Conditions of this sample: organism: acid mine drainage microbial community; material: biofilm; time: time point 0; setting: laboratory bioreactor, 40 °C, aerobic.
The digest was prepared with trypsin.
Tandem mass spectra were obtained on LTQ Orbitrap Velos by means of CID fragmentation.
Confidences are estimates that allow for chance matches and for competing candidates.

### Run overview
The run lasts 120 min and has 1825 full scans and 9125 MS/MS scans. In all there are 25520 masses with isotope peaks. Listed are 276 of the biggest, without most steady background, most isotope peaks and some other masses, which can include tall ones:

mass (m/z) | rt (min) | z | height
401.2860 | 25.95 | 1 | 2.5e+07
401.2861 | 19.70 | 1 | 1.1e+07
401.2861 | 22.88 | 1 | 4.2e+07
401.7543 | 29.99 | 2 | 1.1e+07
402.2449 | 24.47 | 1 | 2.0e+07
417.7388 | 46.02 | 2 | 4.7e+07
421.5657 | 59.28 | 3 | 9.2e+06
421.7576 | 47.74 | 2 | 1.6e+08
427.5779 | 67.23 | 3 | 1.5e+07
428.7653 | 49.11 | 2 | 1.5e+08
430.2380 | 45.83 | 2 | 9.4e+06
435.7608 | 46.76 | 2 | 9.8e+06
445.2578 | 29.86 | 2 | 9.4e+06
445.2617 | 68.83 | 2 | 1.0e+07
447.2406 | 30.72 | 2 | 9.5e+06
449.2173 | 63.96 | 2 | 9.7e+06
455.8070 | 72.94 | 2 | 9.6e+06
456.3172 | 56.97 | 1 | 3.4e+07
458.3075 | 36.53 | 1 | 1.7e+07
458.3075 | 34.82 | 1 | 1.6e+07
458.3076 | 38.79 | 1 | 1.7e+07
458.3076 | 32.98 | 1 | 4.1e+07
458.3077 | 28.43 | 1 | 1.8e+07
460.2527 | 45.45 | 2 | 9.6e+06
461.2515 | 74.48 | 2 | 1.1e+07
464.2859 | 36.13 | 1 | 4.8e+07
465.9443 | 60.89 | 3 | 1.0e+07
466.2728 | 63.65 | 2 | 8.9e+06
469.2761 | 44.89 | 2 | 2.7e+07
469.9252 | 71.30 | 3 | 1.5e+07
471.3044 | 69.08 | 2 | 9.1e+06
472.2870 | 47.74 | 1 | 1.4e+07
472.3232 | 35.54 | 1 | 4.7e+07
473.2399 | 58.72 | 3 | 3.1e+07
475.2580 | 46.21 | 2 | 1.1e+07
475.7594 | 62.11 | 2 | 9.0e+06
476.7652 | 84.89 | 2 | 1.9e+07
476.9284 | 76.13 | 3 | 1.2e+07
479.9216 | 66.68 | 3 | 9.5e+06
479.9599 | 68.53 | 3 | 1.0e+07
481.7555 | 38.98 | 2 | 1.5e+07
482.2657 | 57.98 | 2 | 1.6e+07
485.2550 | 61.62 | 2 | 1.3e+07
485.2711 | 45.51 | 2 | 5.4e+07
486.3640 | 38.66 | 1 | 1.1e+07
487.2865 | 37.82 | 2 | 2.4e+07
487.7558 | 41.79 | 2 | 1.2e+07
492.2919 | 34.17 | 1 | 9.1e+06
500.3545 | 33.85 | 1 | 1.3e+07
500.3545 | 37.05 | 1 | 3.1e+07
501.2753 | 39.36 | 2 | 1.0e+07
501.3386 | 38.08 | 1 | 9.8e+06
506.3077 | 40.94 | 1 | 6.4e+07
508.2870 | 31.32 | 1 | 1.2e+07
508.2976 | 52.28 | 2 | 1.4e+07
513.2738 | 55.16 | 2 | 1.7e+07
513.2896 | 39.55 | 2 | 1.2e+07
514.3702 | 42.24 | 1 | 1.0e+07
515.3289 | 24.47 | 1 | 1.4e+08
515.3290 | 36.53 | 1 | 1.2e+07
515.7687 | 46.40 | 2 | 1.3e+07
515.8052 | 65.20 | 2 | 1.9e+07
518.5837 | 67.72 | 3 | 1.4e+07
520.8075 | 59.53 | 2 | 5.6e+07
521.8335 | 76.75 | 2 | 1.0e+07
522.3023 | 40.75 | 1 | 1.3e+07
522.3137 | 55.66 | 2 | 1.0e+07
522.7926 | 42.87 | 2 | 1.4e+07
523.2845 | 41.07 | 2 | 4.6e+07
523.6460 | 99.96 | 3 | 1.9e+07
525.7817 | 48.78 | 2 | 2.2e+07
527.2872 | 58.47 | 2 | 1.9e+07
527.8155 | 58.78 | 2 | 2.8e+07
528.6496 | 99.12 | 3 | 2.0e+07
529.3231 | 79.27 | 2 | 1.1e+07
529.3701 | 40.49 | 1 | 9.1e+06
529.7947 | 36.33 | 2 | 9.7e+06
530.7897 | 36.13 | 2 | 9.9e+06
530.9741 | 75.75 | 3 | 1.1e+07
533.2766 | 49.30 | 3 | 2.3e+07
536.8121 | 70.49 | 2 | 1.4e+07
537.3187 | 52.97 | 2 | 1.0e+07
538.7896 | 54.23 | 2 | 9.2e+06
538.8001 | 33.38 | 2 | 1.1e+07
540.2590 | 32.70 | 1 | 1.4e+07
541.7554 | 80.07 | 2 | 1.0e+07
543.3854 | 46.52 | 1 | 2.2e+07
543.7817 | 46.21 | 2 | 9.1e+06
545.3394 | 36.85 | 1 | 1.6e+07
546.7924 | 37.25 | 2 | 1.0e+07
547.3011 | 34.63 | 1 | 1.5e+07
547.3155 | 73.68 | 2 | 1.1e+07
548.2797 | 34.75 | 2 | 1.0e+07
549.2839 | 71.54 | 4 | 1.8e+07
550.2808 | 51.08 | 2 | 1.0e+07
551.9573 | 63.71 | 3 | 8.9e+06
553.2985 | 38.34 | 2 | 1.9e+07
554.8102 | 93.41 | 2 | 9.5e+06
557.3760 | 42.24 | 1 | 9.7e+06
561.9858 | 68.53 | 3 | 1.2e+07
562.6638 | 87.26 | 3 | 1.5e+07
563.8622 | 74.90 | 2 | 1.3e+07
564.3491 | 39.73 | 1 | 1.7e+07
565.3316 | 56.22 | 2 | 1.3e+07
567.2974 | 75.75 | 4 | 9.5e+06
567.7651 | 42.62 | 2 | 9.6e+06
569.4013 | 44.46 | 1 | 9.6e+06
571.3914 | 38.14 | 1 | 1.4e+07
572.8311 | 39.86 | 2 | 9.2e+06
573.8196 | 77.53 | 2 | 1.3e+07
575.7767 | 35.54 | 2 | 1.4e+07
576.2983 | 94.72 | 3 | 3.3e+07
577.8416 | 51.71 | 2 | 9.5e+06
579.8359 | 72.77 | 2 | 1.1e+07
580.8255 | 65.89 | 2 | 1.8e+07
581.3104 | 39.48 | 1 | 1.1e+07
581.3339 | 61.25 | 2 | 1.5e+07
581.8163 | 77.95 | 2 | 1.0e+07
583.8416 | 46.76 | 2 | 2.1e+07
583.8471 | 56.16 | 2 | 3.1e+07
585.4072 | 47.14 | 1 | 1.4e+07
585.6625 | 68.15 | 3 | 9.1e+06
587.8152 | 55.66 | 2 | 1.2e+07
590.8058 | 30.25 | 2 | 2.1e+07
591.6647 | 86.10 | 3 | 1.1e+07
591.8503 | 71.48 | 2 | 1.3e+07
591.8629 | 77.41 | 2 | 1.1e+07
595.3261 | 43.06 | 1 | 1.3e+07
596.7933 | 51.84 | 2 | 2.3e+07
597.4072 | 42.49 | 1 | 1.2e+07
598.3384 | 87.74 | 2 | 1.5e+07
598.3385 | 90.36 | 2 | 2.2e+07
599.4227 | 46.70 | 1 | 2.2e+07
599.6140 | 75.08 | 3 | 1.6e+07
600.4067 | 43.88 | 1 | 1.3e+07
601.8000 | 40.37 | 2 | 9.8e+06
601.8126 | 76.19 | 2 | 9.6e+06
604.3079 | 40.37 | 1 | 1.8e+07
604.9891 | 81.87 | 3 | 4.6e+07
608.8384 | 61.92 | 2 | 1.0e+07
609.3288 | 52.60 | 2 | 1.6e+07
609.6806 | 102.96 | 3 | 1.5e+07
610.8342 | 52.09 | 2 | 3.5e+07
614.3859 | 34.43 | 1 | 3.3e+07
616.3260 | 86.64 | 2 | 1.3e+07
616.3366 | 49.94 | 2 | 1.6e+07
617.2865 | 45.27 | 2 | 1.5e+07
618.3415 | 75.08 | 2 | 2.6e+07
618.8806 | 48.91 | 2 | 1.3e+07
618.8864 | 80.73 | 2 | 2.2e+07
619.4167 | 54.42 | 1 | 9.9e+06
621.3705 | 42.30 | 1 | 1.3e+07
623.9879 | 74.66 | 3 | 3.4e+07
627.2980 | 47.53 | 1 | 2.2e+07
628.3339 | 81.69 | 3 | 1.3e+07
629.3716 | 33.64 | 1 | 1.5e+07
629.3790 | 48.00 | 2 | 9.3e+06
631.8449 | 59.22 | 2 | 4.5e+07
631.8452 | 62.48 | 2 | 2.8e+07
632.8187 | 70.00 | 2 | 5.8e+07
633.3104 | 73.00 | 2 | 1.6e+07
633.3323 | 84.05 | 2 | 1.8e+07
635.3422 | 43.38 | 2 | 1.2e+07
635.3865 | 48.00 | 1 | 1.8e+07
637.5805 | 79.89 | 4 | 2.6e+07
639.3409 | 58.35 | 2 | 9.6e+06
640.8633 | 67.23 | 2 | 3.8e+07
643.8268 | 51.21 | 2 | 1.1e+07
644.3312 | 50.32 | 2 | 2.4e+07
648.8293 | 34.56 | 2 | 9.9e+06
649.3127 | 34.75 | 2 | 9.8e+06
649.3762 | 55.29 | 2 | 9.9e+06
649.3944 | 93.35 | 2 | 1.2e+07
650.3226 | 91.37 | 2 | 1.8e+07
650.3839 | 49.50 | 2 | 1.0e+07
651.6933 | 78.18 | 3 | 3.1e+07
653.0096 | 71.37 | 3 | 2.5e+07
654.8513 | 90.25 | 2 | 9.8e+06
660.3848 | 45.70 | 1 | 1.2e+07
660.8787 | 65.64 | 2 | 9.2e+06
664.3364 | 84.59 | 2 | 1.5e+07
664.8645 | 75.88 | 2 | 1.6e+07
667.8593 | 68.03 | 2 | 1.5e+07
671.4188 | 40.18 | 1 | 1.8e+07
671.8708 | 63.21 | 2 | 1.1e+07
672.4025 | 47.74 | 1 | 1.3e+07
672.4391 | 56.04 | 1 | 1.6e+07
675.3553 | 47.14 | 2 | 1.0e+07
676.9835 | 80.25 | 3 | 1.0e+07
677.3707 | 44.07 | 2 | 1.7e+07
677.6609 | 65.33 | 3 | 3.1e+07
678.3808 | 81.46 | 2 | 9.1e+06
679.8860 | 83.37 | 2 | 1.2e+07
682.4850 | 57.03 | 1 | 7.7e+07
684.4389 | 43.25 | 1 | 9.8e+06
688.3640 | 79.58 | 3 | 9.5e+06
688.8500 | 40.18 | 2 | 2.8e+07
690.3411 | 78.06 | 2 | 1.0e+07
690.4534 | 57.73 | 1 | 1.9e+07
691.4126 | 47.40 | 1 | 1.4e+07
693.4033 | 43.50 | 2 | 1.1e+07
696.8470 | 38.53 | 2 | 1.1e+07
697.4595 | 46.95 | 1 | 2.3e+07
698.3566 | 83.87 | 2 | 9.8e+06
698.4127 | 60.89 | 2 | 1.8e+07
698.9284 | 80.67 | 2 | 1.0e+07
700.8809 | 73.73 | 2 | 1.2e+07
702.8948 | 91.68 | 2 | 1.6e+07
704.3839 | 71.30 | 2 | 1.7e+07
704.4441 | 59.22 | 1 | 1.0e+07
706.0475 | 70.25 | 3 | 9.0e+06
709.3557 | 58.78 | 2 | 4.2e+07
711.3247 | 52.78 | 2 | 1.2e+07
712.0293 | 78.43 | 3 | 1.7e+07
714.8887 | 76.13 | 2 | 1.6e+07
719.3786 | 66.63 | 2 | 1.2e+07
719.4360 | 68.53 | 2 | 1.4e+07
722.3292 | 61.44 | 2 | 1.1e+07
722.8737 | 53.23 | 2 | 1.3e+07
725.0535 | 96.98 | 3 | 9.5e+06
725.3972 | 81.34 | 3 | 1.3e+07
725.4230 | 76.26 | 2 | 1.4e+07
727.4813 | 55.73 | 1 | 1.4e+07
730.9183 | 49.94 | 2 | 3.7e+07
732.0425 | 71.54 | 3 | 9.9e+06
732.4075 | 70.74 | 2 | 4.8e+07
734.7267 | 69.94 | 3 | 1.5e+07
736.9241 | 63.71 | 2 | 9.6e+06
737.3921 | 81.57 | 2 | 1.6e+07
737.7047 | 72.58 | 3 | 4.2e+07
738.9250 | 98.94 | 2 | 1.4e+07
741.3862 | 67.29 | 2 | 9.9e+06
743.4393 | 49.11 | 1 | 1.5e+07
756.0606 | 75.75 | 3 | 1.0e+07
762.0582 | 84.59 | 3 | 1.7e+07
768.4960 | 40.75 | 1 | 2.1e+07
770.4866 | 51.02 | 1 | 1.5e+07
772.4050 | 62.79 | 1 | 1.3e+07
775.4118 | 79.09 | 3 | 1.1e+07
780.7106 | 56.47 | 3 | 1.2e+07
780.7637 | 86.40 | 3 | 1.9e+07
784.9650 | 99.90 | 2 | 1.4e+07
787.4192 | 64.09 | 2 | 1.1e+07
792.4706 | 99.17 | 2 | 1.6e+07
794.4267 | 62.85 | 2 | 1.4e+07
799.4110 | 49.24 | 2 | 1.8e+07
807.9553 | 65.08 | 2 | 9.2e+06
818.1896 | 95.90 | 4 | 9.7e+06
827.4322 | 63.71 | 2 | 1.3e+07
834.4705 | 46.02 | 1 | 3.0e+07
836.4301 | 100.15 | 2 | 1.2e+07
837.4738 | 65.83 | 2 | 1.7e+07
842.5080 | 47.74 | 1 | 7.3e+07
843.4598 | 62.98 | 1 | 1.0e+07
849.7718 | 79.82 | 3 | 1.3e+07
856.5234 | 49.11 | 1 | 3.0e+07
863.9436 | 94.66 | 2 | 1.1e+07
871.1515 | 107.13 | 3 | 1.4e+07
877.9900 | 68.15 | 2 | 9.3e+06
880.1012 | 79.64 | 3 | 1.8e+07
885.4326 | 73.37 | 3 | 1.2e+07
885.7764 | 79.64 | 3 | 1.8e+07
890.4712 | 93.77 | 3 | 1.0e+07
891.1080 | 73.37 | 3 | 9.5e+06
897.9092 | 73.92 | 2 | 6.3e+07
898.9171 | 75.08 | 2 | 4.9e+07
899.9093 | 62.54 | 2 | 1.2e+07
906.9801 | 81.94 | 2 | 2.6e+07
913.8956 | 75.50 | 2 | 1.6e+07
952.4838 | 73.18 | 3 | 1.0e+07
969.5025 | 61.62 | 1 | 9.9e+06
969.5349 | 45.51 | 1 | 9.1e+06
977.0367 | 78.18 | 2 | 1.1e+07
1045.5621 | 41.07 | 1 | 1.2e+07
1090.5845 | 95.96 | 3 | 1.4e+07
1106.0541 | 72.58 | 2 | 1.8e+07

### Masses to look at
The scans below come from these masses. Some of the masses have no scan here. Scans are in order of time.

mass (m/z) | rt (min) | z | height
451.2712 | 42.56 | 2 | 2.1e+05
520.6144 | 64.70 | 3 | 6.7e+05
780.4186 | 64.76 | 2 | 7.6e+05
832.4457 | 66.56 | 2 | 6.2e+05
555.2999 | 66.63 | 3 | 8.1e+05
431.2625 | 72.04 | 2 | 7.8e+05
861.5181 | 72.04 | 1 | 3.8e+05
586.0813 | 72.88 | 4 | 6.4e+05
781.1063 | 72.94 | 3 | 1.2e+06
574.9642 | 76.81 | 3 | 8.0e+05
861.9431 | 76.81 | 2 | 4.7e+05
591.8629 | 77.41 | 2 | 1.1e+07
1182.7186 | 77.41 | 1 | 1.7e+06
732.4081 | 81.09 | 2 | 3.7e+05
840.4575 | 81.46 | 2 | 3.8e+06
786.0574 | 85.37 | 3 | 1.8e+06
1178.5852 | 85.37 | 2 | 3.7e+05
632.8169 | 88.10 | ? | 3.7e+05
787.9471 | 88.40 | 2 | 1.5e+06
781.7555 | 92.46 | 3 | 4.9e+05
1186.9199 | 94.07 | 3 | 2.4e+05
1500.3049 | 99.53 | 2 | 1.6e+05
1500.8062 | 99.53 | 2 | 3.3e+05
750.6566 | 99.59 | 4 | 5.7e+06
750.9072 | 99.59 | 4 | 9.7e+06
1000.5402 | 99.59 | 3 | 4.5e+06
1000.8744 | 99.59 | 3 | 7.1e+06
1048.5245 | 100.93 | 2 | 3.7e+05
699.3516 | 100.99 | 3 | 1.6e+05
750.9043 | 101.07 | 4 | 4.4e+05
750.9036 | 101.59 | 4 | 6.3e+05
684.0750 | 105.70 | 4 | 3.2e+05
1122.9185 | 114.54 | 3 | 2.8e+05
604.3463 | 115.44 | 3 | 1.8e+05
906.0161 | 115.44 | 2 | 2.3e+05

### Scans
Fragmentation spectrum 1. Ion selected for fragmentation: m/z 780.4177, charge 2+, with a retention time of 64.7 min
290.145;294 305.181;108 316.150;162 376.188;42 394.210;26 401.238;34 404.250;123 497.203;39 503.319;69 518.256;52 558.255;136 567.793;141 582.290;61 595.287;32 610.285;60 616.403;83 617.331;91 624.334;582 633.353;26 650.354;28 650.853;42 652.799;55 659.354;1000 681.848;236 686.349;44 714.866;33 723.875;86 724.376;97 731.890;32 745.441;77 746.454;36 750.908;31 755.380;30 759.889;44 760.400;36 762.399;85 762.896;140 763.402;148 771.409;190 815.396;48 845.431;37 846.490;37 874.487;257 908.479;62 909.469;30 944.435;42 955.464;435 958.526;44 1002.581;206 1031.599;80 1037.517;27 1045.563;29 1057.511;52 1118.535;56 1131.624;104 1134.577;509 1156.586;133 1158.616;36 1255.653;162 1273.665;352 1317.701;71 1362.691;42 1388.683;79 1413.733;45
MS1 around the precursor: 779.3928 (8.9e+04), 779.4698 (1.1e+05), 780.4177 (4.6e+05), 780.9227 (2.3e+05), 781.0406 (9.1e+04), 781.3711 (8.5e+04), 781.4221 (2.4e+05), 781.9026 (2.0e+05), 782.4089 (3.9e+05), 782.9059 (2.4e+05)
Proposed peptides:
1. IEWEKEELVVSAK, almost certain, 99%
Annotated peaks: 305.18 = y3; 404.25 = y4; 503.32 = y5; 616.40 = y6; 745.44 = y7; 874.49 = y8; 1002.58 = y9; 1131.62 = y10; 1317.70 = y11; 659.35 = y11++; 723.88 = y12++; 558.26 = b4; 686.35 = b5; 815.40 = b6; 944.44 = b7; 1057.51 = b8; 1156.59 = b9; 1255.65 = b10; 1413.73 = b12; 650.35 = y11-H2O++; 714.87 = y12-H2O++; 771.41 = prec-H2O++; 650.85 = y11-H2O++ M+1; 724.38 = y12++ M+1

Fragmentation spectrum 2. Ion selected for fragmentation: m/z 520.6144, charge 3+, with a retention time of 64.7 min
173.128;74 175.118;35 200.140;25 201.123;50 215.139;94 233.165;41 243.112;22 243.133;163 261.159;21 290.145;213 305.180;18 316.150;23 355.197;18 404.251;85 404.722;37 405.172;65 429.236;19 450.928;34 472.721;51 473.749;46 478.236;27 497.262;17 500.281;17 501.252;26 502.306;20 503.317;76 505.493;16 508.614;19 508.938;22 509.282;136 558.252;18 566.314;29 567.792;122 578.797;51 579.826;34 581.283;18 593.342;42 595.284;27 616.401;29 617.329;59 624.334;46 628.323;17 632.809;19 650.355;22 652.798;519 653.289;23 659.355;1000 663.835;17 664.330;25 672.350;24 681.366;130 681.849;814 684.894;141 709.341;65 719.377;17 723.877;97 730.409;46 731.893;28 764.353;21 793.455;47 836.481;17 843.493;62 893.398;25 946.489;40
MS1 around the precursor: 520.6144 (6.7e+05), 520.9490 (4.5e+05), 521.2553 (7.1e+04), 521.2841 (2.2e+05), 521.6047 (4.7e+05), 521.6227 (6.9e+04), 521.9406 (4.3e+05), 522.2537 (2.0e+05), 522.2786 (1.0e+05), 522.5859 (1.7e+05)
The same neutral mass as scan 1, in a different charge state and at about the same time. Shared peaks include that scan's b4, y3, y4, y5, y6, y11++ and y12++.
Proposed peptides:
1. IEWEKEELVVSAK, almost certain, 99%
Annotated peaks: 305.18 = y3; 404.25 = y4; 503.32 = y5; 616.40 = y6; 566.31 = y10++; 659.36 = y11++; 723.88 = y12++; 243.13 = b2; 558.25 = b4; 472.72 = b7++; 578.80 = b9++; 628.32 = b10++; 200.14 = y2-H2O; 201.12 = y2-NH3; 429.24 = y8-NH3++; 650.36 = y11-H2O++; 215.14 = a2

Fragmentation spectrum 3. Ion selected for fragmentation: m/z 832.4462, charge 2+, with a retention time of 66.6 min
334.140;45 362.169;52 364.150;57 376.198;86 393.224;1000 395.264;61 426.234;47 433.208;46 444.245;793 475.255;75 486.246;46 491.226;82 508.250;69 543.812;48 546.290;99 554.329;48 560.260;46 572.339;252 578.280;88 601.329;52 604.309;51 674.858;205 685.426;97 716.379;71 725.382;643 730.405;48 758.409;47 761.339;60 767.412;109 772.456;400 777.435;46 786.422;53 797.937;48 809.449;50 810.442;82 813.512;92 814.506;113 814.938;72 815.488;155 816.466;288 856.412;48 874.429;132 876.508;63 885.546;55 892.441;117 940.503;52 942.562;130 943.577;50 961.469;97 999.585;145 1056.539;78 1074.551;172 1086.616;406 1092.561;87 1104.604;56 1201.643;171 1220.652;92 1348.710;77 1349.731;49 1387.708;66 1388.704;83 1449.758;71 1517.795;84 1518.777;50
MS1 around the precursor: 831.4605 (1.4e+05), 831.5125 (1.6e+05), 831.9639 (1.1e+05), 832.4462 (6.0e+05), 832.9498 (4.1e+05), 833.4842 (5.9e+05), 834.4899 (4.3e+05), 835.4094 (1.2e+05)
Proposed peptides:
1. TLTFDSGGISLKPAEK, almost certain, 99%
Annotated peaks: 444.25 = y4; 572.34 = y5; 685.43 = y6; 772.46 = y7; 885.55 = y8; 942.56 = y9; 999.59 = y10; 1086.62 = y11; 543.81 = y11++; 1201.64 = y12; 601.33 = y12++; 1348.71 = y13; 674.86 = y13++; 1449.76 = y14; 725.38 = y14++; 578.28 = b5; 892.44 = b9; 1092.56 = b11; 1220.65 = b12; 1517.80 = b15; 426.23 = y4-H2O; 554.33 = y5-H2O; 716.38 = y14-H2O++; 761.34 = b8-H2O; 874.43 = b9-H2O; 961.47 = b10-H2O; 1074.55 = b11-H2O; 364.15 = TFD internal

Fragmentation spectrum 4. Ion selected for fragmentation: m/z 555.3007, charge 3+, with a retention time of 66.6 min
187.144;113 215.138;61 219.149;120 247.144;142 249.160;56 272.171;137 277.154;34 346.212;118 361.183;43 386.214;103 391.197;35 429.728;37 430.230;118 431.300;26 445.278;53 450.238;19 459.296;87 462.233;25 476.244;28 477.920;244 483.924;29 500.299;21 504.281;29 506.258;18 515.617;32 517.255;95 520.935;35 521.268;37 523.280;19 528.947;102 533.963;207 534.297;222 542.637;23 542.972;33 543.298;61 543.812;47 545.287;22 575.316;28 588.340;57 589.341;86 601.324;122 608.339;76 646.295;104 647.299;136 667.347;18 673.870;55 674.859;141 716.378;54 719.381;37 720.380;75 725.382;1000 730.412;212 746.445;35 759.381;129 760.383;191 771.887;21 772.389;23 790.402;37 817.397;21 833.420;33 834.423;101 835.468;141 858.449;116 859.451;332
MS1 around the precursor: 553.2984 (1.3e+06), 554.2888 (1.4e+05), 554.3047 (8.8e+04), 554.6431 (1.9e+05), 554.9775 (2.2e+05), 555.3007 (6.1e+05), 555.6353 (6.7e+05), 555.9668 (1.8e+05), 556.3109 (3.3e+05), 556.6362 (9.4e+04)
Same neutral mass as scan 3, in a different charge state and at about the same time. The peaks in common include scan 3's y11++, y12++, y13++ and y14++.
Proposed peptides:
1. TLTFDSGGISLKPAEK, highly likely, 90%
Annotated peaks: 500.30 = y10++; 543.81 = y11++; 601.32 = y12++; 674.86 = y13++; 450.24 = y13+++; 725.38 = y14++; 483.92 = y14+++; 215.14 = b2; 716.38 = y14-H2O++; 647.30 = b6-H2O; 187.14 = a2

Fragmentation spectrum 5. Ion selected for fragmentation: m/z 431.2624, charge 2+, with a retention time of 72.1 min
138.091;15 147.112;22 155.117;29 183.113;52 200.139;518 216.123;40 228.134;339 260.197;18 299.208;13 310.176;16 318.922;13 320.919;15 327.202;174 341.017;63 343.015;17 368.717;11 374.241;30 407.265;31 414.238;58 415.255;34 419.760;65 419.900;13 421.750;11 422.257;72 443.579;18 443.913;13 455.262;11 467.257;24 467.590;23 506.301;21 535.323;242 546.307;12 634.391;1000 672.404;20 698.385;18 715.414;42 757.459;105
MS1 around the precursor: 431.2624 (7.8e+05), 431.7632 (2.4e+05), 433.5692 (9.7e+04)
Proposed peptides:
1. NLVQFLK, almost certain, 99%
Annotated peaks: 147.11 = y1; 260.20 = y2; 407.27 = y3; 535.32 = y4; 634.39 = y5; 374.24 = y6++; 228.13 = b2; 327.20 = b3; 455.26 = b4; 715.41 = b6; 310.18 = b3-NH3; 698.39 = b6-NH3; 200.14 = a2; 299.21 = a3; 422.26 = prec-H2O++

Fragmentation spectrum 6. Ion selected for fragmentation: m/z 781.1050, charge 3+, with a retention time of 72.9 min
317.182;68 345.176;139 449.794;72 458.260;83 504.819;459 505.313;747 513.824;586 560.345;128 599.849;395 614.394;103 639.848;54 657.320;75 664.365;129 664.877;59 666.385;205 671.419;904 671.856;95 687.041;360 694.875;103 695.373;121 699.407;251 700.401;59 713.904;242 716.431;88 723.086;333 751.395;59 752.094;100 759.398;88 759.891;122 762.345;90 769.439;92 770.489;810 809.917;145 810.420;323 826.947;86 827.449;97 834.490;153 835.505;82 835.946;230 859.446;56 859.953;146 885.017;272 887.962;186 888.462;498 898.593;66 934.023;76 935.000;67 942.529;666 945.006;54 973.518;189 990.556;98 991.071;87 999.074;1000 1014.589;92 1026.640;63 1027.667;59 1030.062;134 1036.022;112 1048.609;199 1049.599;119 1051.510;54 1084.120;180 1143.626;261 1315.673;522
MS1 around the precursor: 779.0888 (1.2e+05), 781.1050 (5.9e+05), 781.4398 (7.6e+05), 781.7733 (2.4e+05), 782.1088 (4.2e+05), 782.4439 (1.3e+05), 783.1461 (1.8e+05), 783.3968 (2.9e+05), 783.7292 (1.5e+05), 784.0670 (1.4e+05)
Proposed peptides:
1. SSAVLDTLKVEGDQKVGVNIIR, almost certain, 99%
Annotated peaks: 614.39 = y5; 671.42 = y6; 770.49 = y7; 449.79 = y8++; 1026.64 = y9; 513.82 = y9++; 599.85 = y11++; 664.37 = y12++; 713.90 = y13++; 834.49 = y15++; 885.02 = y16++; 942.53 = y17++; 999.07 = y18++; 1048.61 = y19++; 699.41 = y19+++; 723.09 = y20+++; 752.09 = y21+++; 345.18 = b4; 458.26 = b5; 1014.59 = b10; 1143.63 = b11; 1315.67 = b13; 835.95 = b16++; 505.31 = y9-NH3++; 769.44 = y14-NH3++; 934.02 = y17-NH3++; 990.56 = y18-NH3++; 826.95 = b16-H2O++; 317.18 = a4; 827.45 = b16-H2O++ M+1

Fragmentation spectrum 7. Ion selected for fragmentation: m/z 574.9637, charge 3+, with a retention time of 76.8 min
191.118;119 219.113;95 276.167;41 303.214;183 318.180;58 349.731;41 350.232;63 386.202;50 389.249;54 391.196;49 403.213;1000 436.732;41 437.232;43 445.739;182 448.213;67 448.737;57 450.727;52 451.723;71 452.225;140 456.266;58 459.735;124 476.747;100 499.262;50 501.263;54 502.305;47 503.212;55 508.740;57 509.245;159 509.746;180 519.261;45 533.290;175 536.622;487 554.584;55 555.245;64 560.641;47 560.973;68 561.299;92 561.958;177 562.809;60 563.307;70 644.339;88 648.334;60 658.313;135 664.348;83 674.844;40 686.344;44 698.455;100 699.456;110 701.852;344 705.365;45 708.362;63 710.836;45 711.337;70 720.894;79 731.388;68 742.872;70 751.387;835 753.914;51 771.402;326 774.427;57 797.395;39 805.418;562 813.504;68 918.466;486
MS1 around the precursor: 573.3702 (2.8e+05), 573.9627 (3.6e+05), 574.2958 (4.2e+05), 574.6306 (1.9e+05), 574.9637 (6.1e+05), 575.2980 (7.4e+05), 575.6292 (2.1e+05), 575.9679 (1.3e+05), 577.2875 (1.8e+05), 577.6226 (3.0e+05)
Proposed peptides:
1. N[+0.9840]TGRLDLFPEFEKR, highly likely, 85%
Annotated peaks: 303.21 = y2; 708.36 = y5; 805.42 = y6; 403.21 = y6++; 476.75 = y7++; 533.29 = y8++; 536.62 = y13+++; 658.31 = b6; 771.40 = b7; 386.20 = b7++; 918.47 = b8; 459.74 = b8++; 710.84 = b12++; 450.73 = b8-H2O++; 499.26 = b9-H2O++; 503.21 = PEFE internal; 711.34 = b12++ M+1

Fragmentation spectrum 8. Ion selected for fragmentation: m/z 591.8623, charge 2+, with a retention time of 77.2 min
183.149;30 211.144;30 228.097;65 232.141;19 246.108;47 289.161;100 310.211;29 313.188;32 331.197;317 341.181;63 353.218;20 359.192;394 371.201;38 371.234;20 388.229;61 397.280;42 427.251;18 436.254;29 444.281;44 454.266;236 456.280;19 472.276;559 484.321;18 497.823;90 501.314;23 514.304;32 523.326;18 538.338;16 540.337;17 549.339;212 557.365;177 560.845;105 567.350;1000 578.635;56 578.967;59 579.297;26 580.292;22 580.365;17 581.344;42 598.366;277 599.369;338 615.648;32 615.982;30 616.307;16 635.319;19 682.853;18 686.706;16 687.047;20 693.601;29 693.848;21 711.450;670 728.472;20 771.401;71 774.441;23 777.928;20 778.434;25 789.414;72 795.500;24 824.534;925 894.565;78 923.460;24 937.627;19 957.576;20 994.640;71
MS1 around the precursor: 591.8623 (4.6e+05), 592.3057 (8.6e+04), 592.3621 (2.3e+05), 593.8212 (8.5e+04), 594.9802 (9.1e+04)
Proposed peptides:
1. TSGILIPIVGGR, almost certain, 99%
Annotated peaks: 232.14 = y2; 289.16 = y3; 388.23 = y4; 501.31 = y5; 598.37 = y6; 711.45 = y7; 824.53 = y8; 994.64 = y10; 497.82 = y10++; 246.11 = b3; 359.19 = b4; 472.28 = b5; 795.50 = b8; 894.57 = b9; 371.20 = y4-NH3; 581.34 = y6-NH3; 228.10 = b3-H2O; 341.18 = b4-H2O; 454.27 = b5-H2O; 567.35 = b6-H2O; 331.20 = a4; 444.28 = a5; 183.15 = IP-CO internal; 211.14 = IP internal; 310.21 = PIV internal; 397.28 = GILI internal

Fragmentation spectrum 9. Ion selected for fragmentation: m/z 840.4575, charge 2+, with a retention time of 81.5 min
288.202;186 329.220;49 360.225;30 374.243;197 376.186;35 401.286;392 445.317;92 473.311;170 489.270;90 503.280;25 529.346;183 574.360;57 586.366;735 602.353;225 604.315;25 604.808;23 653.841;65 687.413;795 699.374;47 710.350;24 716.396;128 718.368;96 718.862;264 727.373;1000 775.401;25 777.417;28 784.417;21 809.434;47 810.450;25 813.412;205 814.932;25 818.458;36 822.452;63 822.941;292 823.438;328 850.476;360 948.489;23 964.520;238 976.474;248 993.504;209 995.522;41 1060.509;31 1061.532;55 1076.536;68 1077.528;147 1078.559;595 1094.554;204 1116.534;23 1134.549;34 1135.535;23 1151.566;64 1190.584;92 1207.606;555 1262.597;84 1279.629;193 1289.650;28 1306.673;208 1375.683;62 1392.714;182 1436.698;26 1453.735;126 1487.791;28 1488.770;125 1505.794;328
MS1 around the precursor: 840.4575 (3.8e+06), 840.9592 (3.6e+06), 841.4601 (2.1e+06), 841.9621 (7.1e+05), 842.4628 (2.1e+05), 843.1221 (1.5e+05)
Proposed peptides:
1. IIFVENNYTGQLLR, almost certain, 99%
Annotated peaks: 288.20 = y2; 401.29 = y3; 529.35 = y4; 586.37 = y5; 687.41 = y6; 850.48 = y7; 964.52 = y8; 1078.56 = y9; 1207.61 = y10; 1306.67 = y11; 653.84 = y11++; 1453.74 = y12; 727.37 = y12++; 374.24 = b3; 473.31 = b4; 602.35 = b5; 716.40 = b6; 993.50 = b8; 1094.55 = b9; 1151.57 = b10; 1279.63 = b11; 1392.71 = b12; 1505.79 = b13; 1061.53 = y9-NH3; 1190.58 = y10-NH3; 1289.65 = y11-NH3; 718.37 = y12-H2O++; 718.86 = y12-NH3++; 775.40 = y13-NH3++; 699.37 = b6-NH3; 813.41 = b7-NH3; 976.47 = b8-NH3; 1076.54 = b9-H2O; 1077.53 = b9-NH3; 1134.55 = b10-NH3; 1262.60 = b11-NH3; 1375.68 = b12-NH3; 1487.79 = b13-H2O; 1488.77 = b13-NH3; 445.32 = a4; 574.36 = a5; 360.23 = IFV internal; 376.19 = FVE internal; 489.27 = IFVE internal

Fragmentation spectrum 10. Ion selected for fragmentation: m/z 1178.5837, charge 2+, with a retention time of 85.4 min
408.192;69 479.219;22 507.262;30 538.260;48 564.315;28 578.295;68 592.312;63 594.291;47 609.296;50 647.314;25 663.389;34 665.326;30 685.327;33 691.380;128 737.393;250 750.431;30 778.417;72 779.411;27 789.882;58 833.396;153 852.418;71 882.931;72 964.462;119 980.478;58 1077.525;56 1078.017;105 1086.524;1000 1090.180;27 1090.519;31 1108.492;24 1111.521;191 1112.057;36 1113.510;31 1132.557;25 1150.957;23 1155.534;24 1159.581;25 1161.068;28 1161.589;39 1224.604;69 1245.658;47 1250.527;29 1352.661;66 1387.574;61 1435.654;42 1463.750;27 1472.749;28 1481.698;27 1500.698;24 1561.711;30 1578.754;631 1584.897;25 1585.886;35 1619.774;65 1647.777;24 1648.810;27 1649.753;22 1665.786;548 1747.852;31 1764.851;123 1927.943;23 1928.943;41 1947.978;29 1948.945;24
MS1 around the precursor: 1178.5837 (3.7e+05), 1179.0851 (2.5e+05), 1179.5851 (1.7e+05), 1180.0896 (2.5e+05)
Proposed peptides:
1. ALPFYVSPEQIMQDKAEYAR, almost certain, 99%
Annotated peaks: 538.26 = y4; 609.30 = y5; 737.39 = y6; 852.42 = y7; 980.48 = y8; 1111.52 = y9; 1224.60 = y10; 1352.66 = y11; 1481.70 = y12; 1578.75 = y13; 789.88 = y13++; 1665.79 = y14; 833.40 = y14++; 1764.85 = y15; 882.93 = y15++; 964.46 = y16++; 1086.52 = y18++; 592.31 = b5; 691.38 = b6; 778.42 = b7; 1132.56 = b10; 1245.66 = b11; 1619.77 = b14; 1647.78 = y14-H2O; 1077.53 = y18-H2O++; 1078.02 = y18-NH3++; 564.32 = a5; 663.39 = a6; 408.19 = PFY internal; 507.26 = PFYV internal; 594.29 = PFYVS internal

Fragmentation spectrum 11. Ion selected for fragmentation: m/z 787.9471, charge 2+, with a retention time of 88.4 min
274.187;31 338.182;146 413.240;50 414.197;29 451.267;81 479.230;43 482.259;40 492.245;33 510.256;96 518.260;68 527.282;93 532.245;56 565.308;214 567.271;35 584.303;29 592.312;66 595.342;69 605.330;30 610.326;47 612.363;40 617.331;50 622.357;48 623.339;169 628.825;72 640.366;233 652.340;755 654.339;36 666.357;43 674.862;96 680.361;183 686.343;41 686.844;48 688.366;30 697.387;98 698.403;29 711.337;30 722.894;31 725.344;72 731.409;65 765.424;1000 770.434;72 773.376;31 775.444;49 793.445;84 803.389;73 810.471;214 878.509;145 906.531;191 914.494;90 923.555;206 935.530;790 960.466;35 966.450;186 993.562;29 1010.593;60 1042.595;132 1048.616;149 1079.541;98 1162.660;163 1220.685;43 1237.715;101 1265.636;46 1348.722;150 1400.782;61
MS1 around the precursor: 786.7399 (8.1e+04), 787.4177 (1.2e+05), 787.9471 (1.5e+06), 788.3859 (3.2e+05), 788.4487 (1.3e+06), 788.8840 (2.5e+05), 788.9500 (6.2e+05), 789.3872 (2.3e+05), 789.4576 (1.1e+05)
Proposed peptides:
1. ILGENLGIISNIYR, almost certain, 99%
Annotated peaks: 338.18 = y2; 451.27 = y3; 565.31 = y4; 652.34 = y5; 765.42 = y6; 878.51 = y7; 935.53 = y8; 1048.62 = y9; 1162.66 = y10; 1348.72 = y12; 674.86 = y12++; 731.41 = y13++; 413.24 = b4; 527.28 = b5; 640.37 = b6; 697.39 = b7; 810.47 = b8; 923.56 = b9; 1010.59 = b10; 1237.72 = b12; 1400.78 = b13; 666.36 = y12-NH3++; 722.89 = y13-NH3++; 510.26 = b5-NH3; 622.36 = b6-H2O; 623.34 = b6-NH3; 680.36 = b7-NH3; 793.45 = b8-NH3; 906.53 = b9-NH3; 993.56 = b10-NH3; 1220.69 = b12-NH3; 414.20 = LGEN internal

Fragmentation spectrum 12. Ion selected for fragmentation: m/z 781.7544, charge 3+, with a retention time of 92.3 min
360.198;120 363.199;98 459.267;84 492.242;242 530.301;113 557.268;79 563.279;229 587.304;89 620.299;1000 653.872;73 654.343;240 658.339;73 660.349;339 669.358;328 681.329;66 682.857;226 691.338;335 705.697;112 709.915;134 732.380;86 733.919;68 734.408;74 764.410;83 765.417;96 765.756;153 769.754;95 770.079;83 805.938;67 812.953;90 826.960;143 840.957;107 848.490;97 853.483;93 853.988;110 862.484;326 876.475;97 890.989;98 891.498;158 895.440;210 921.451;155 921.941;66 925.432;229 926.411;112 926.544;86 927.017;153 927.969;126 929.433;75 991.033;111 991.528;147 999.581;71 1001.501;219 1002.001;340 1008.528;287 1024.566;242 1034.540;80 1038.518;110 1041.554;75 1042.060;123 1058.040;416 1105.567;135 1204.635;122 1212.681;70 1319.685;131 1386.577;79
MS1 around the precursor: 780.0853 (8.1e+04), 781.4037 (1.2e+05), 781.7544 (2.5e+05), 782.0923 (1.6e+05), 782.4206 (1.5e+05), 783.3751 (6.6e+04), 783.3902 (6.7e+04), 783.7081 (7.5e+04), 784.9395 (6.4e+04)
Proposed peptides:
1. LEKPSQ[+0.9840]LAGVPLALFSAGAETSR, more likely than not, 80%
Annotated peaks: 363.20 = y3; 492.24 = y4; 563.28 = y5; 620.30 = y6; 691.34 = y7; 925.43 = y9; 1038.52 = y10; 1319.69 = y13; 660.35 = y13++; 1024.57 = b10; 709.92 = b14++; 826.96 = b16++; 862.48 = b17++; 890.99 = b18++; 991.03 = b20++; 1041.55 = b21++; 1204.64 = y12-H2O; 1042.06 = y21-H2O++; 853.48 = b17-H2O++; 853.99 = b17-H2O++ M+1; 891.50 = b18++ M+1; 991.53 = b20++ M+1

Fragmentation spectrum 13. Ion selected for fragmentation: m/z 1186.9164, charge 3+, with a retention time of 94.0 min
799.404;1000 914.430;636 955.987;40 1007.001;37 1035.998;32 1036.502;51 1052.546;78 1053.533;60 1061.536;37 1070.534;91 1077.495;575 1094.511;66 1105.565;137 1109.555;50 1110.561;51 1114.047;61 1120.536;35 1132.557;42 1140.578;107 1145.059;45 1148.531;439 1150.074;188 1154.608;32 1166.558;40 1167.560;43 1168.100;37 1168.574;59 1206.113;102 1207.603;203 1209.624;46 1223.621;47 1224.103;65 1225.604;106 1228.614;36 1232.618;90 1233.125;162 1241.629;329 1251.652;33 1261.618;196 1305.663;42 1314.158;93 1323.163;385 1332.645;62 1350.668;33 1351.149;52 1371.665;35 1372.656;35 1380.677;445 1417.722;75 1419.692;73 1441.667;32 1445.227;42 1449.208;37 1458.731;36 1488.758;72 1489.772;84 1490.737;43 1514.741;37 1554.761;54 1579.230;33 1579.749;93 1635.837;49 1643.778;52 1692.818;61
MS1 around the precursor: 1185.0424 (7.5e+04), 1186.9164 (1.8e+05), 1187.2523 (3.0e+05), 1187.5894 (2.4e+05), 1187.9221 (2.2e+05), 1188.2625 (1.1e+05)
Proposed peptides:
1. LAESEYTSGRLPLAFQFTQSALAYDPGNEGAVR, almost certain, 99%
Annotated peaks: 799.40 = y8; 914.43 = y9; 1077.50 = y10; 1148.53 = y11; 1261.62 = y12; 1332.65 = y13; 1419.69 = y14; 1036.00 = y19++; 1233.13 = y23++; 1094.51 = b10; 1207.60 = b11; 1417.72 = b13; 1488.76 = b14; 1635.84 = b15; 955.99 = b17++; 1070.53 = b19++; 1114.05 = b20++; 1206.11 = b22++; 1241.63 = b23++; 1323.16 = b24++; 1380.68 = b25++; 1514.74 = b28++; 1692.82 = b32++; 1167.56 = y22-H2O++; 1224.10 = y23-H2O++; 1061.54 = b19-H2O++; 1140.58 = b21-H2O++; 1232.62 = b23-H2O++; 1314.16 = b24-H2O++; 1371.67 = b25-H2O++; 1449.21 = b27-NH3++; 1036.50 = y19++ M+1; 1489.77 = b14 M+1

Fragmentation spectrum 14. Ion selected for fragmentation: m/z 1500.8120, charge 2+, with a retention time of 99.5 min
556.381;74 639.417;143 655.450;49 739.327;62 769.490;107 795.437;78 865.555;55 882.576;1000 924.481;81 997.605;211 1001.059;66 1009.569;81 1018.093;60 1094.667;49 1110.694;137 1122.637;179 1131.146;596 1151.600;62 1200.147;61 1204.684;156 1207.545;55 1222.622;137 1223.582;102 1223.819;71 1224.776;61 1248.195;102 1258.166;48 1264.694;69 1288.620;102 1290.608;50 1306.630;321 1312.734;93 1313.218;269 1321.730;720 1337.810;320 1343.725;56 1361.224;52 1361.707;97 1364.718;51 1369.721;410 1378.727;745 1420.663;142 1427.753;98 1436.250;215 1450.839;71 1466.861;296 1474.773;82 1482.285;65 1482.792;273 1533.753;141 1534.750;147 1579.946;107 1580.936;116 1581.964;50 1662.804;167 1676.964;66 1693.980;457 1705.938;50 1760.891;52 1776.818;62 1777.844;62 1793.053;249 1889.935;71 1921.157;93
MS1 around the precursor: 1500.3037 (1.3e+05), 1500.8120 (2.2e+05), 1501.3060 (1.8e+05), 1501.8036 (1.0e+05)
Proposed peptides:
1. LEDFSFPENKVNIENLLDLNVIKAPK isolated at M+1, almost certain, 99%
Annotated peaks: 556.38 = y5; 655.45 = y6; 769.49 = y7; 882.58 = y8; 997.61 = y9; 1110.69 = y10; 1337.81 = y12; 1466.86 = y13; 1579.95 = y14; 1693.98 = y15; 1793.05 = y16; 1921.16 = y17; 1018.09 = y18++; 1131.15 = y20++; 1204.68 = y21++; 1248.20 = y22++; 1321.73 = y23++; 739.33 = b6; 1207.55 = b10; 1306.63 = b11; 1420.66 = b12; 1533.75 = b13; 1662.80 = b14; 1776.82 = b15; 1889.94 = b16; 1222.62 = b21++; 1378.73 = b24++; 865.56 = y8-NH3; 1676.96 = y15-NH3; 1009.57 = y18-NH3++; 1122.64 = y20-NH3++; 1312.73 = y23-H2O++; 1313.22 = y23-NH3++; 1288.62 = b11-H2O; 1369.72 = b24-H2O++; 1534.75 = b13 M+1; 1580.94 = y14 M+1

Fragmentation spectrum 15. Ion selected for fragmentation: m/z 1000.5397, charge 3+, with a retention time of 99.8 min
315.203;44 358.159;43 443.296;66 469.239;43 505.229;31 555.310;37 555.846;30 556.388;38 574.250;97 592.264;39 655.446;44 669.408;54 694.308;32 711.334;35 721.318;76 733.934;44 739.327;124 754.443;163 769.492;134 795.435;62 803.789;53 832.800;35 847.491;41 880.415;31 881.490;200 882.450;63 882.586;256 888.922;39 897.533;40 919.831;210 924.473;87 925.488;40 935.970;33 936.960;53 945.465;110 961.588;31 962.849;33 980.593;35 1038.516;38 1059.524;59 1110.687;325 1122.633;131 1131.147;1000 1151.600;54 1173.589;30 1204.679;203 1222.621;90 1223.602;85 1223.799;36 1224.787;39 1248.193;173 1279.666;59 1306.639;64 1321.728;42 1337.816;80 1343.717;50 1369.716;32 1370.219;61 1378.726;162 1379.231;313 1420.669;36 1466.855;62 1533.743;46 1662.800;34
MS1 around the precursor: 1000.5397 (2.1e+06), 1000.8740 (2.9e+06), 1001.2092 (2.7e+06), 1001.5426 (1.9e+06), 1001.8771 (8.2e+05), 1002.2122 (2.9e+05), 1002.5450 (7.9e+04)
Proposed peptides:
1. LEDFSFPENKVNIENLLDLNVIKAPK, almost certain, 99%
Annotated peaks: 315.20 = y3; 443.30 = y4; 556.39 = y5; 655.45 = y6; 769.49 = y7; 882.59 = y8; 1110.69 = y10; 555.85 = y10++; 1337.82 = y12; 669.41 = y12++; 1466.86 = y13; 733.93 = y13++; 847.49 = y15++; 1131.15 = y20++; 1204.68 = y21++; 1248.19 = y22++; 1321.73 = y23++; 881.49 = y23+++; 1379.23 = y24++; 919.83 = y24+++; 962.85 = y25+++; 358.16 = b3; 505.23 = b4; 592.26 = b5; 739.33 = b6; 1306.64 = b11; 1420.67 = b12; 1533.74 = b13; 1662.80 = b14; 888.92 = b15++; 945.47 = b16++; 1059.52 = b18++; 1222.62 = b21++; 1378.73 = b24++; 1122.63 = y20-NH3++; 574.25 = b5-H2O; 721.32 = b6-H2O; 880.42 = b15-NH3++; 936.96 = b16-NH3++; 1369.72 = b24-H2O++; 1370.22 = b24-NH3++; 711.33 = a6; 469.24 = PENK internal

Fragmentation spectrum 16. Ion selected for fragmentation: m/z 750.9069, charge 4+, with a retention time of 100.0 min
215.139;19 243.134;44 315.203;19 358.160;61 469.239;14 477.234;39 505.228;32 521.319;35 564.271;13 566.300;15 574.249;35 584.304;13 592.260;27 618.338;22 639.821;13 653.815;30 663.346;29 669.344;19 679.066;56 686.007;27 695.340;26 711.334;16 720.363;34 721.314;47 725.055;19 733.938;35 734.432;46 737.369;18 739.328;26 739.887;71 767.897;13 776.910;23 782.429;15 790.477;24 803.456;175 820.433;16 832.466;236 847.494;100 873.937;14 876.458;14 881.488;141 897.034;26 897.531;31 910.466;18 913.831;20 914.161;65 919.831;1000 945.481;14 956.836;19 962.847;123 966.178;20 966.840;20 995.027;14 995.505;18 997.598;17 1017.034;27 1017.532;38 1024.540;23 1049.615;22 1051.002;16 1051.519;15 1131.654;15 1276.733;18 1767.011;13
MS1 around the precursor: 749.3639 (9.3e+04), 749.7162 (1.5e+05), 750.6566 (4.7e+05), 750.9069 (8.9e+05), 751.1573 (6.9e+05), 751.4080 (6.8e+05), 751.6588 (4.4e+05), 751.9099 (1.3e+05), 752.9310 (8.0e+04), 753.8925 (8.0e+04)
Proposed peptides:
1. LEDFSFPENKVNIENLLDLNVIKAPK isolated at M+1, highly likely, 95%
Annotated peaks: 315.20 = y3; 997.60 = y9; 733.94 = y13++; 790.48 = y14++; 847.49 = y15++; 897.03 = y16++; 679.07 = y18+++; 803.46 = y21+++; 832.47 = y22+++; 881.49 = y23+++; 919.83 = y24+++; 962.85 = y25+++; 243.13 = b2; 358.16 = b3; 505.23 = b4; 592.26 = b5; 739.33 = b6; 653.82 = b11++; 574.25 = b5-H2O; 721.31 = b6-H2O; 1051.00 = b18-NH3++; 215.14 = a2; 477.23 = a4; 711.33 = a6; 469.24 = PENK internal; 897.53 = y16++ M+1

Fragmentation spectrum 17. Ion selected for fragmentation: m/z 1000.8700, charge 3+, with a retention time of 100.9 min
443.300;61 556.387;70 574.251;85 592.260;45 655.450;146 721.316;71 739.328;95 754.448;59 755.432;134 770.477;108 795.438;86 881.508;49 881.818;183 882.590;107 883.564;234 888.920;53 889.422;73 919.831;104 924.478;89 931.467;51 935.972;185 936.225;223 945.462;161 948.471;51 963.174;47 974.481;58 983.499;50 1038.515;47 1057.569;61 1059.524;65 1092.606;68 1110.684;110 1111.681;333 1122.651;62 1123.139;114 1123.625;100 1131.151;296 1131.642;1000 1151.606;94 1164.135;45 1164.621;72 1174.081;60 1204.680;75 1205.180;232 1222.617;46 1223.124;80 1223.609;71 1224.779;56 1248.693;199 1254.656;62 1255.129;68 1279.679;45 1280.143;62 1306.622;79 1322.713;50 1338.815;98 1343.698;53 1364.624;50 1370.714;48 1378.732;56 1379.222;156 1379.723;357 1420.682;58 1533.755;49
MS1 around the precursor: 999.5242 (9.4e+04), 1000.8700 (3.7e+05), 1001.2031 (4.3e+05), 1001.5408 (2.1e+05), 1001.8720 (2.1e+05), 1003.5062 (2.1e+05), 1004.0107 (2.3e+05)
Against scan 15, the neutral mass is about 0.99 Da heavier. Shared peaks include that scan's b12, b13, b15++, b16++, b18++, y4, y5 and y6. Moved by the same mass, divided by the ion's charge: that scan's b21++ to 1223.12, b24++ to 1379.22, y7 to 770.48, y8 to 883.56, y10 to 1111.68.
Proposed peptides:
1. LEDFSFPENKVNIENLLDLN[+0.9840]VIKAPK, almost certain, 99%
Annotated peaks: 443.30 = y4; 556.39 = y5; 655.45 = y6; 770.48 = y7; 883.56 = y8; 1111.68 = y10; 1224.78 = y11; 1338.82 = y12; 1131.64 = y20++; 1205.18 = y21++; 1248.69 = y22++; 881.82 = y23+++; 1379.72 = y24++; 963.17 = y25+++; 592.26 = b5; 739.33 = b6; 1306.62 = b11; 1420.68 = b12; 1533.76 = b13; 888.92 = b15++; 945.46 = b16++; 1059.52 = b18++; 1223.12 = b21++; 1279.68 = b22++; 1343.70 = b23++; 1379.22 = b24++; 1122.65 = y20-H2O++; 1123.14 = y20-NH3++; 574.25 = b5-H2O; 721.32 = b6-H2O; 1370.71 = b24-NH3++; 889.42 = b15++ M+1

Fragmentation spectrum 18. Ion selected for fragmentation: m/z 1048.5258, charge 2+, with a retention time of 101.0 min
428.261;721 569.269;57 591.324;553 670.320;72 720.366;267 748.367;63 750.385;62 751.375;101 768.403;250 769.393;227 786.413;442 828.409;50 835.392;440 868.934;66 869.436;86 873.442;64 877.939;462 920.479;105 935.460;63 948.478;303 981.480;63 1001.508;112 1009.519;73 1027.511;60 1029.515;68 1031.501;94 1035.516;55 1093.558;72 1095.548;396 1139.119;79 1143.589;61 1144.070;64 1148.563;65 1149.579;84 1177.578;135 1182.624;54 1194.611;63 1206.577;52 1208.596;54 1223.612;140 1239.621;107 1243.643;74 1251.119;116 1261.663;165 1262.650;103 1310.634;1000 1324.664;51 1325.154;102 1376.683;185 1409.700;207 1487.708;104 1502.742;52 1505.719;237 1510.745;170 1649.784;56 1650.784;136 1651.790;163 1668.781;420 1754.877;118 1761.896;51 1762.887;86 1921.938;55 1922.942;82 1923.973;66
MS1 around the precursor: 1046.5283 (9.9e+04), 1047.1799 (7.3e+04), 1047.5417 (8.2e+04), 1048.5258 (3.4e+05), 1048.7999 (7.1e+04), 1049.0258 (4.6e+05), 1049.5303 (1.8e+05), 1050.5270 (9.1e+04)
Proposed peptides:
1. GGLNPFTVSQFLDEYPGVR, almost certain, 99%
Annotated peaks: 428.26 = y4; 591.32 = y5; 720.37 = y6; 835.39 = y7; 948.48 = y8; 1095.55 = y9; 1223.61 = y10; 1310.63 = y11; 1409.70 = y12; 1510.75 = y13; 1754.88 = y15; 877.94 = y15++; 786.41 = b8; 873.44 = b9; 1001.51 = b10; 1148.56 = b11; 1261.66 = b12; 1376.68 = b13; 1505.72 = b14; 1668.78 = b15; 1921.94 = b18; 1206.58 = y10-NH3; 868.93 = y15-H2O++; 869.44 = y15-NH3++; 569.27 = b6-NH3; 670.32 = b7-NH3; 768.40 = b8-H2O; 769.39 = b8-NH3; 1243.64 = b12-H2O; 1487.71 = b14-H2O; 1650.78 = b15-H2O; 1651.79 = b15-H2O M+1; 1922.94 = b18 M+1

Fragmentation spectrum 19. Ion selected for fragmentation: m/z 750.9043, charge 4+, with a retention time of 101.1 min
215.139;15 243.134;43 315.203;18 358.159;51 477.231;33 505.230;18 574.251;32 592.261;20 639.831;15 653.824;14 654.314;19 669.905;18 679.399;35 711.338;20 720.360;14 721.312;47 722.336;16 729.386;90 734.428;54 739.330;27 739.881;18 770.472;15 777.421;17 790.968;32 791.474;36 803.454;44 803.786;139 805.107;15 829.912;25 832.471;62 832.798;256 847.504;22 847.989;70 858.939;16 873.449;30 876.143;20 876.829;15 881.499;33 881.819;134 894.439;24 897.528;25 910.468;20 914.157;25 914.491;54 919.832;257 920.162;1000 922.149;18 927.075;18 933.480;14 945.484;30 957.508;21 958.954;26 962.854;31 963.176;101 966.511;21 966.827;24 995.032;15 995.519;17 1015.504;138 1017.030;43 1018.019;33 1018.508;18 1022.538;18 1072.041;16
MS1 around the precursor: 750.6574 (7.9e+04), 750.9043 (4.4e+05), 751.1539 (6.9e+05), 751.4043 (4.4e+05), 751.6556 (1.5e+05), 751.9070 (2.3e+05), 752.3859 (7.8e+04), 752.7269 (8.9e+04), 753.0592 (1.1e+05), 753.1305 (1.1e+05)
The same neutral mass as scan 17, in a different charge state and at about the same time. Recurring here: scan 17's b5, b6, y7, y23+++ and y25+++.
Proposed peptides:
1. LEDFSFPENKVNIENLLDLN[+0.9840]VIKAPK, more likely than not, 75%
2. LEDFSFPENKVNIEN[+0.9840]LLDLNVIKAPK, less likely, 15%
Annotated peaks (best match): 315.20 = y3; 770.47 = y7; 669.91 = y12++; 734.43 = y13++; 790.97 = y14++; 847.99 = y15++; 897.53 = y16++; 679.40 = y18+++; 803.79 = y21+++; 832.80 = y22+++; 881.82 = y23+++; 920.16 = y24+++; 963.18 = y25+++; 243.13 = b2; 358.16 = b3; 505.23 = b4; 592.26 = b5; 739.33 = b6; 653.82 = b11++; 574.25 = b5-H2O; 721.31 = b6-H2O; 215.14 = a2; 477.23 = a4; 711.34 = a6; 791.47 = y14++ M+1

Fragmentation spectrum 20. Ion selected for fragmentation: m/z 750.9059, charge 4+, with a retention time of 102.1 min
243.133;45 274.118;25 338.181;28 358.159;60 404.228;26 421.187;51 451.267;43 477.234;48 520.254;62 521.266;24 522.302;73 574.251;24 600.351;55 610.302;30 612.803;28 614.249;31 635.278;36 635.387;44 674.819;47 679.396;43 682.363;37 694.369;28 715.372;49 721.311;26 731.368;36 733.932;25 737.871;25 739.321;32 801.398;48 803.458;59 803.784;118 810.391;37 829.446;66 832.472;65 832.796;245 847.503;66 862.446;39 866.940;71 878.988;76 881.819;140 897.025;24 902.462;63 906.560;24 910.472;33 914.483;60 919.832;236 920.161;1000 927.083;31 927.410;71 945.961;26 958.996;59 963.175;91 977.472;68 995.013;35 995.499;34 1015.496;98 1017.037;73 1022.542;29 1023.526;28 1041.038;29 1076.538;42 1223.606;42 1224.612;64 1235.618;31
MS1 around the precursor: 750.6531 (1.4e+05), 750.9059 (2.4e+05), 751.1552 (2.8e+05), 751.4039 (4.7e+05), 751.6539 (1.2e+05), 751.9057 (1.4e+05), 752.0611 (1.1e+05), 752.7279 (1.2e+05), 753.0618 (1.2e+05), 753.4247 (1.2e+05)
Proposed peptides:
1. LEDFSFPENKVNIENLLDLNVIKAPK isolated at M+1, about even, 60%
2. LEDFSFPEN[+0.9840]KVNIENLLDLNVIKAPK, less likely, 5%
Annotated peaks (best match): 733.93 = y13++; 847.50 = y15++; 897.03 = y16++; 803.46 = y21+++; 832.47 = y22+++; 919.83 = y24+++; 243.13 = b2; 358.16 = b3; 739.32 = b6; 574.25 = b5-H2O; 721.31 = b6-H2O; 920.16 = y24+++ M+1

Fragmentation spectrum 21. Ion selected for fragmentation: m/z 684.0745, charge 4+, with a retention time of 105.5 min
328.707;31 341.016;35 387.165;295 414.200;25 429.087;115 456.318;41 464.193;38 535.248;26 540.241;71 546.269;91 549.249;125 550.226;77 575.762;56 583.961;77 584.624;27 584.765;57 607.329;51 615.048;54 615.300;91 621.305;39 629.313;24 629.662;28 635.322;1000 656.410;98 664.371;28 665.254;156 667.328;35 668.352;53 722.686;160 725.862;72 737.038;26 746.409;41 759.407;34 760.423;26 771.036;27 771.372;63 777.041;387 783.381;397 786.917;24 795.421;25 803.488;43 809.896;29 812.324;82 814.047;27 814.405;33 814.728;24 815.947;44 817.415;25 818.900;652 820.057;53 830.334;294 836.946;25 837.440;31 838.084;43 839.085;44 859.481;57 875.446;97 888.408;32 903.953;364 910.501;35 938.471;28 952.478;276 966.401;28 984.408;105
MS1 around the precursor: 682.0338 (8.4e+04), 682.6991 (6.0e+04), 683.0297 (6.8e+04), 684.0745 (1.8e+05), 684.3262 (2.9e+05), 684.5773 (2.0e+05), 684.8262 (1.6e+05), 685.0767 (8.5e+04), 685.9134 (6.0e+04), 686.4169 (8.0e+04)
Proposed peptides:
1. EFQYDFPGLADDTVDFLIEHHPK, highly likely, 90%
Annotated peaks: 668.35 = y11++; 725.86 = y12++; 783.38 = y13++; 818.90 = y14++; 546.27 = y14+++; 875.45 = y15++; 583.96 = y15+++; 903.95 = y16++; 952.48 = y17++; 635.32 = y17+++; 722.69 = y19+++; 777.04 = y20+++; 615.05 = y21++++; 830.33 = b6; 984.41 = b8; 629.31 = y5-H2O; 809.90 = y14-H2O++; 387.17 = b3-H2O; 550.23 = b4-H2O; 665.25 = b5-H2O; 812.32 = b6-H2O; 966.40 = b8-H2O; 615.30 = y21++++ M+1

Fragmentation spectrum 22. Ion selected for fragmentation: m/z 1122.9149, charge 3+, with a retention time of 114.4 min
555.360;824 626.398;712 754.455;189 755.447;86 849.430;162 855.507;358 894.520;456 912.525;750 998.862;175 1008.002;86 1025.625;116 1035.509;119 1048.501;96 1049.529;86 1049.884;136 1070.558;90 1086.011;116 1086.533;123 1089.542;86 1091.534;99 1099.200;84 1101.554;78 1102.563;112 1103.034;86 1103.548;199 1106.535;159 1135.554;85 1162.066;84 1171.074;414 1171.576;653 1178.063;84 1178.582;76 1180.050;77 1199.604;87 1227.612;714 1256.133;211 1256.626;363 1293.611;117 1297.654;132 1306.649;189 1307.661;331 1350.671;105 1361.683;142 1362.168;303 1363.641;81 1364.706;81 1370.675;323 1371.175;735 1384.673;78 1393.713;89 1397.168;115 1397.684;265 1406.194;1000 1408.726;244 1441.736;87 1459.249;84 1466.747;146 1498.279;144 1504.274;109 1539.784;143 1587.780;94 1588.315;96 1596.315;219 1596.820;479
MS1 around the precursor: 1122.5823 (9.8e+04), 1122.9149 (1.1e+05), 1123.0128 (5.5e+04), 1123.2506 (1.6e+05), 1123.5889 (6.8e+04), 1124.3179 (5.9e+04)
Proposed peptides:
1. ILMFNVESQDELDHISEVAVALGTQAPVALR isolated at M+1, highly likely, 90%
Annotated peaks: 555.36 = y5; 626.40 = y6; 754.46 = y7; 855.51 = y8; 912.53 = y9; 1086.01 = b19++; 1135.55 = b20++; 1171.07 = b21++; 1227.61 = b22++; 1256.13 = b23++; 1306.65 = b24++; 1370.68 = b25++; 1406.19 = b26++; 1539.78 = b29++; 1596.32 = b30++; 894.52 = y9-H2O; 1162.07 = b21-H2O++; 1297.65 = b24-H2O++; 1361.68 = b25-H2O++; 1362.17 = b25-NH3++; 1397.68 = b26-NH3++; 1171.58 = b21++ M+1; 1256.63 = b23++ M+1; 1371.18 = b25++ M+1; 1596.82 = b30++ M+1

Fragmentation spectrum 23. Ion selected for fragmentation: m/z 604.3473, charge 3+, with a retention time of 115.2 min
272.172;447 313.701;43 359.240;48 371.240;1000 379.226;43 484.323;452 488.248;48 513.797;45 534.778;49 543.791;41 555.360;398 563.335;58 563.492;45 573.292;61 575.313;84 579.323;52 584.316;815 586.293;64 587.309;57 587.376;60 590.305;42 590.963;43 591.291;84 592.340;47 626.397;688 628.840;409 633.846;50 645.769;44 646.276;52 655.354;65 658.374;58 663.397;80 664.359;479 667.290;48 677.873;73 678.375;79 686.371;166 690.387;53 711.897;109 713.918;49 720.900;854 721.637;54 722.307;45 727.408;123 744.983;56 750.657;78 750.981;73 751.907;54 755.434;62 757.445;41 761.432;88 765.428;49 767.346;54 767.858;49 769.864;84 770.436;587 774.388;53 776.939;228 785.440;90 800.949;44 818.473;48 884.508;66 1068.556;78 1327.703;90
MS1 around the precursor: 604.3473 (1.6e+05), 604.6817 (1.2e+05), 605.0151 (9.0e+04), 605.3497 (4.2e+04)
Proposed peptides:
1. SGSIDLIVVDSVAALVPR, almost certain, 99%
Annotated peaks: 272.17 = y2; 371.24 = y3; 484.32 = y4; 555.36 = y5; 626.40 = y6; 313.70 = y6++; 513.80 = y10++; 563.34 = y11++; 573.29 = b6; 686.37 = b7; 785.44 = b8; 884.51 = b9; 1327.70 = b14; 1068.56 = b11-H2O; 658.37 = a7; 757.45 = a8

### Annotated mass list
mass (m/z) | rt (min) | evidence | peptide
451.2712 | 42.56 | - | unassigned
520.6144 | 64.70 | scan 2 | IEWEKEELVVSAK
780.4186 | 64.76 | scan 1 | IEWEKEELVVSAK
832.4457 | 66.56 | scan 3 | TLTFDSGGISLKPAEK
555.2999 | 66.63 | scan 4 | TLTFDSGGISLKPAEK
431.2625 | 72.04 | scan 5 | NLVQFLK
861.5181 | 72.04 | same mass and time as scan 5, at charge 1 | NLVQFLK
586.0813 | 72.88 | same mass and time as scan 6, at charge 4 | SSAVLDTLKVEGDQKVGVNIIR
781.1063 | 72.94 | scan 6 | SSAVLDTLKVEGDQKVGVNIIR
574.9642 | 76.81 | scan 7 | N[+0.9840]TGRLDLFPEFEKR
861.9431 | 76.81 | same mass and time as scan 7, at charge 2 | N[+0.9840]TGRLDLFPEFEKR
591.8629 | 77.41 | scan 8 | TSGILIPIVGGR
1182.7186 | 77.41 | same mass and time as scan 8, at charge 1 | TSGILIPIVGGR
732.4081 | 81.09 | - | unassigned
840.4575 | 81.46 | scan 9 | IIFVENNYTGQLLR
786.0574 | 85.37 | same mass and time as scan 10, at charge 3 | ALPFYVSPEQIMQDKAEYAR
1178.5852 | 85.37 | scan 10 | ALPFYVSPEQIMQDKAEYAR
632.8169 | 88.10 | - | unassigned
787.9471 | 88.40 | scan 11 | ILGENLGIISNIYR
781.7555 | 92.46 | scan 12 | LEKPSQ[+0.9840]LAGVPLALFSAGAETSR (uncertain)
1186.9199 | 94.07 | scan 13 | LAESEYTSGRLPLAFQFTQSALAYDPGNEGAVR
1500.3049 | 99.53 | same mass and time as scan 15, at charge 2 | LEDFSFPENKVNIENLLDLNVIKAPK
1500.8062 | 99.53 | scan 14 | LEDFSFPENKVNIENLLDLNVIKAPK isolated at M+1
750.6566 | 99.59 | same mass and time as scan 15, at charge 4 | LEDFSFPENKVNIENLLDLNVIKAPK
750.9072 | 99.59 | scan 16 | LEDFSFPENKVNIENLLDLNVIKAPK isolated at M+1
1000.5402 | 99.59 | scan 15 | LEDFSFPENKVNIENLLDLNVIKAPK
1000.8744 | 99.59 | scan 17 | LEDFSFPENKVNIENLLDLN[+0.9840]VIKAPK
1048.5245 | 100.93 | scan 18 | GGLNPFTVSQFLDEYPGVR
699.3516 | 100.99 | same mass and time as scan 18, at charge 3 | GGLNPFTVSQFLDEYPGVR
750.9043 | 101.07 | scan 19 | LEDFSFPENKVNIENLLDLN[+0.9840]VIKAPK (site uncertain)
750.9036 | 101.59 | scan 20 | LEDFSFPENKVNIENLLDLNVIKAPK isolated at M+1 (uncertain)
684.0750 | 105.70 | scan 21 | EFQYDFPGLADDTVDFLIEHHPK
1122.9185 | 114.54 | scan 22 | ILMFNVESQDELDHISEVAVALGTQAPVALR isolated at M+1
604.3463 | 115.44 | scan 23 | SGSIDLIVVDSVAALVPR
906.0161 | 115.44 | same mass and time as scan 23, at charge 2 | SGSIDLIVVDSVAALVPR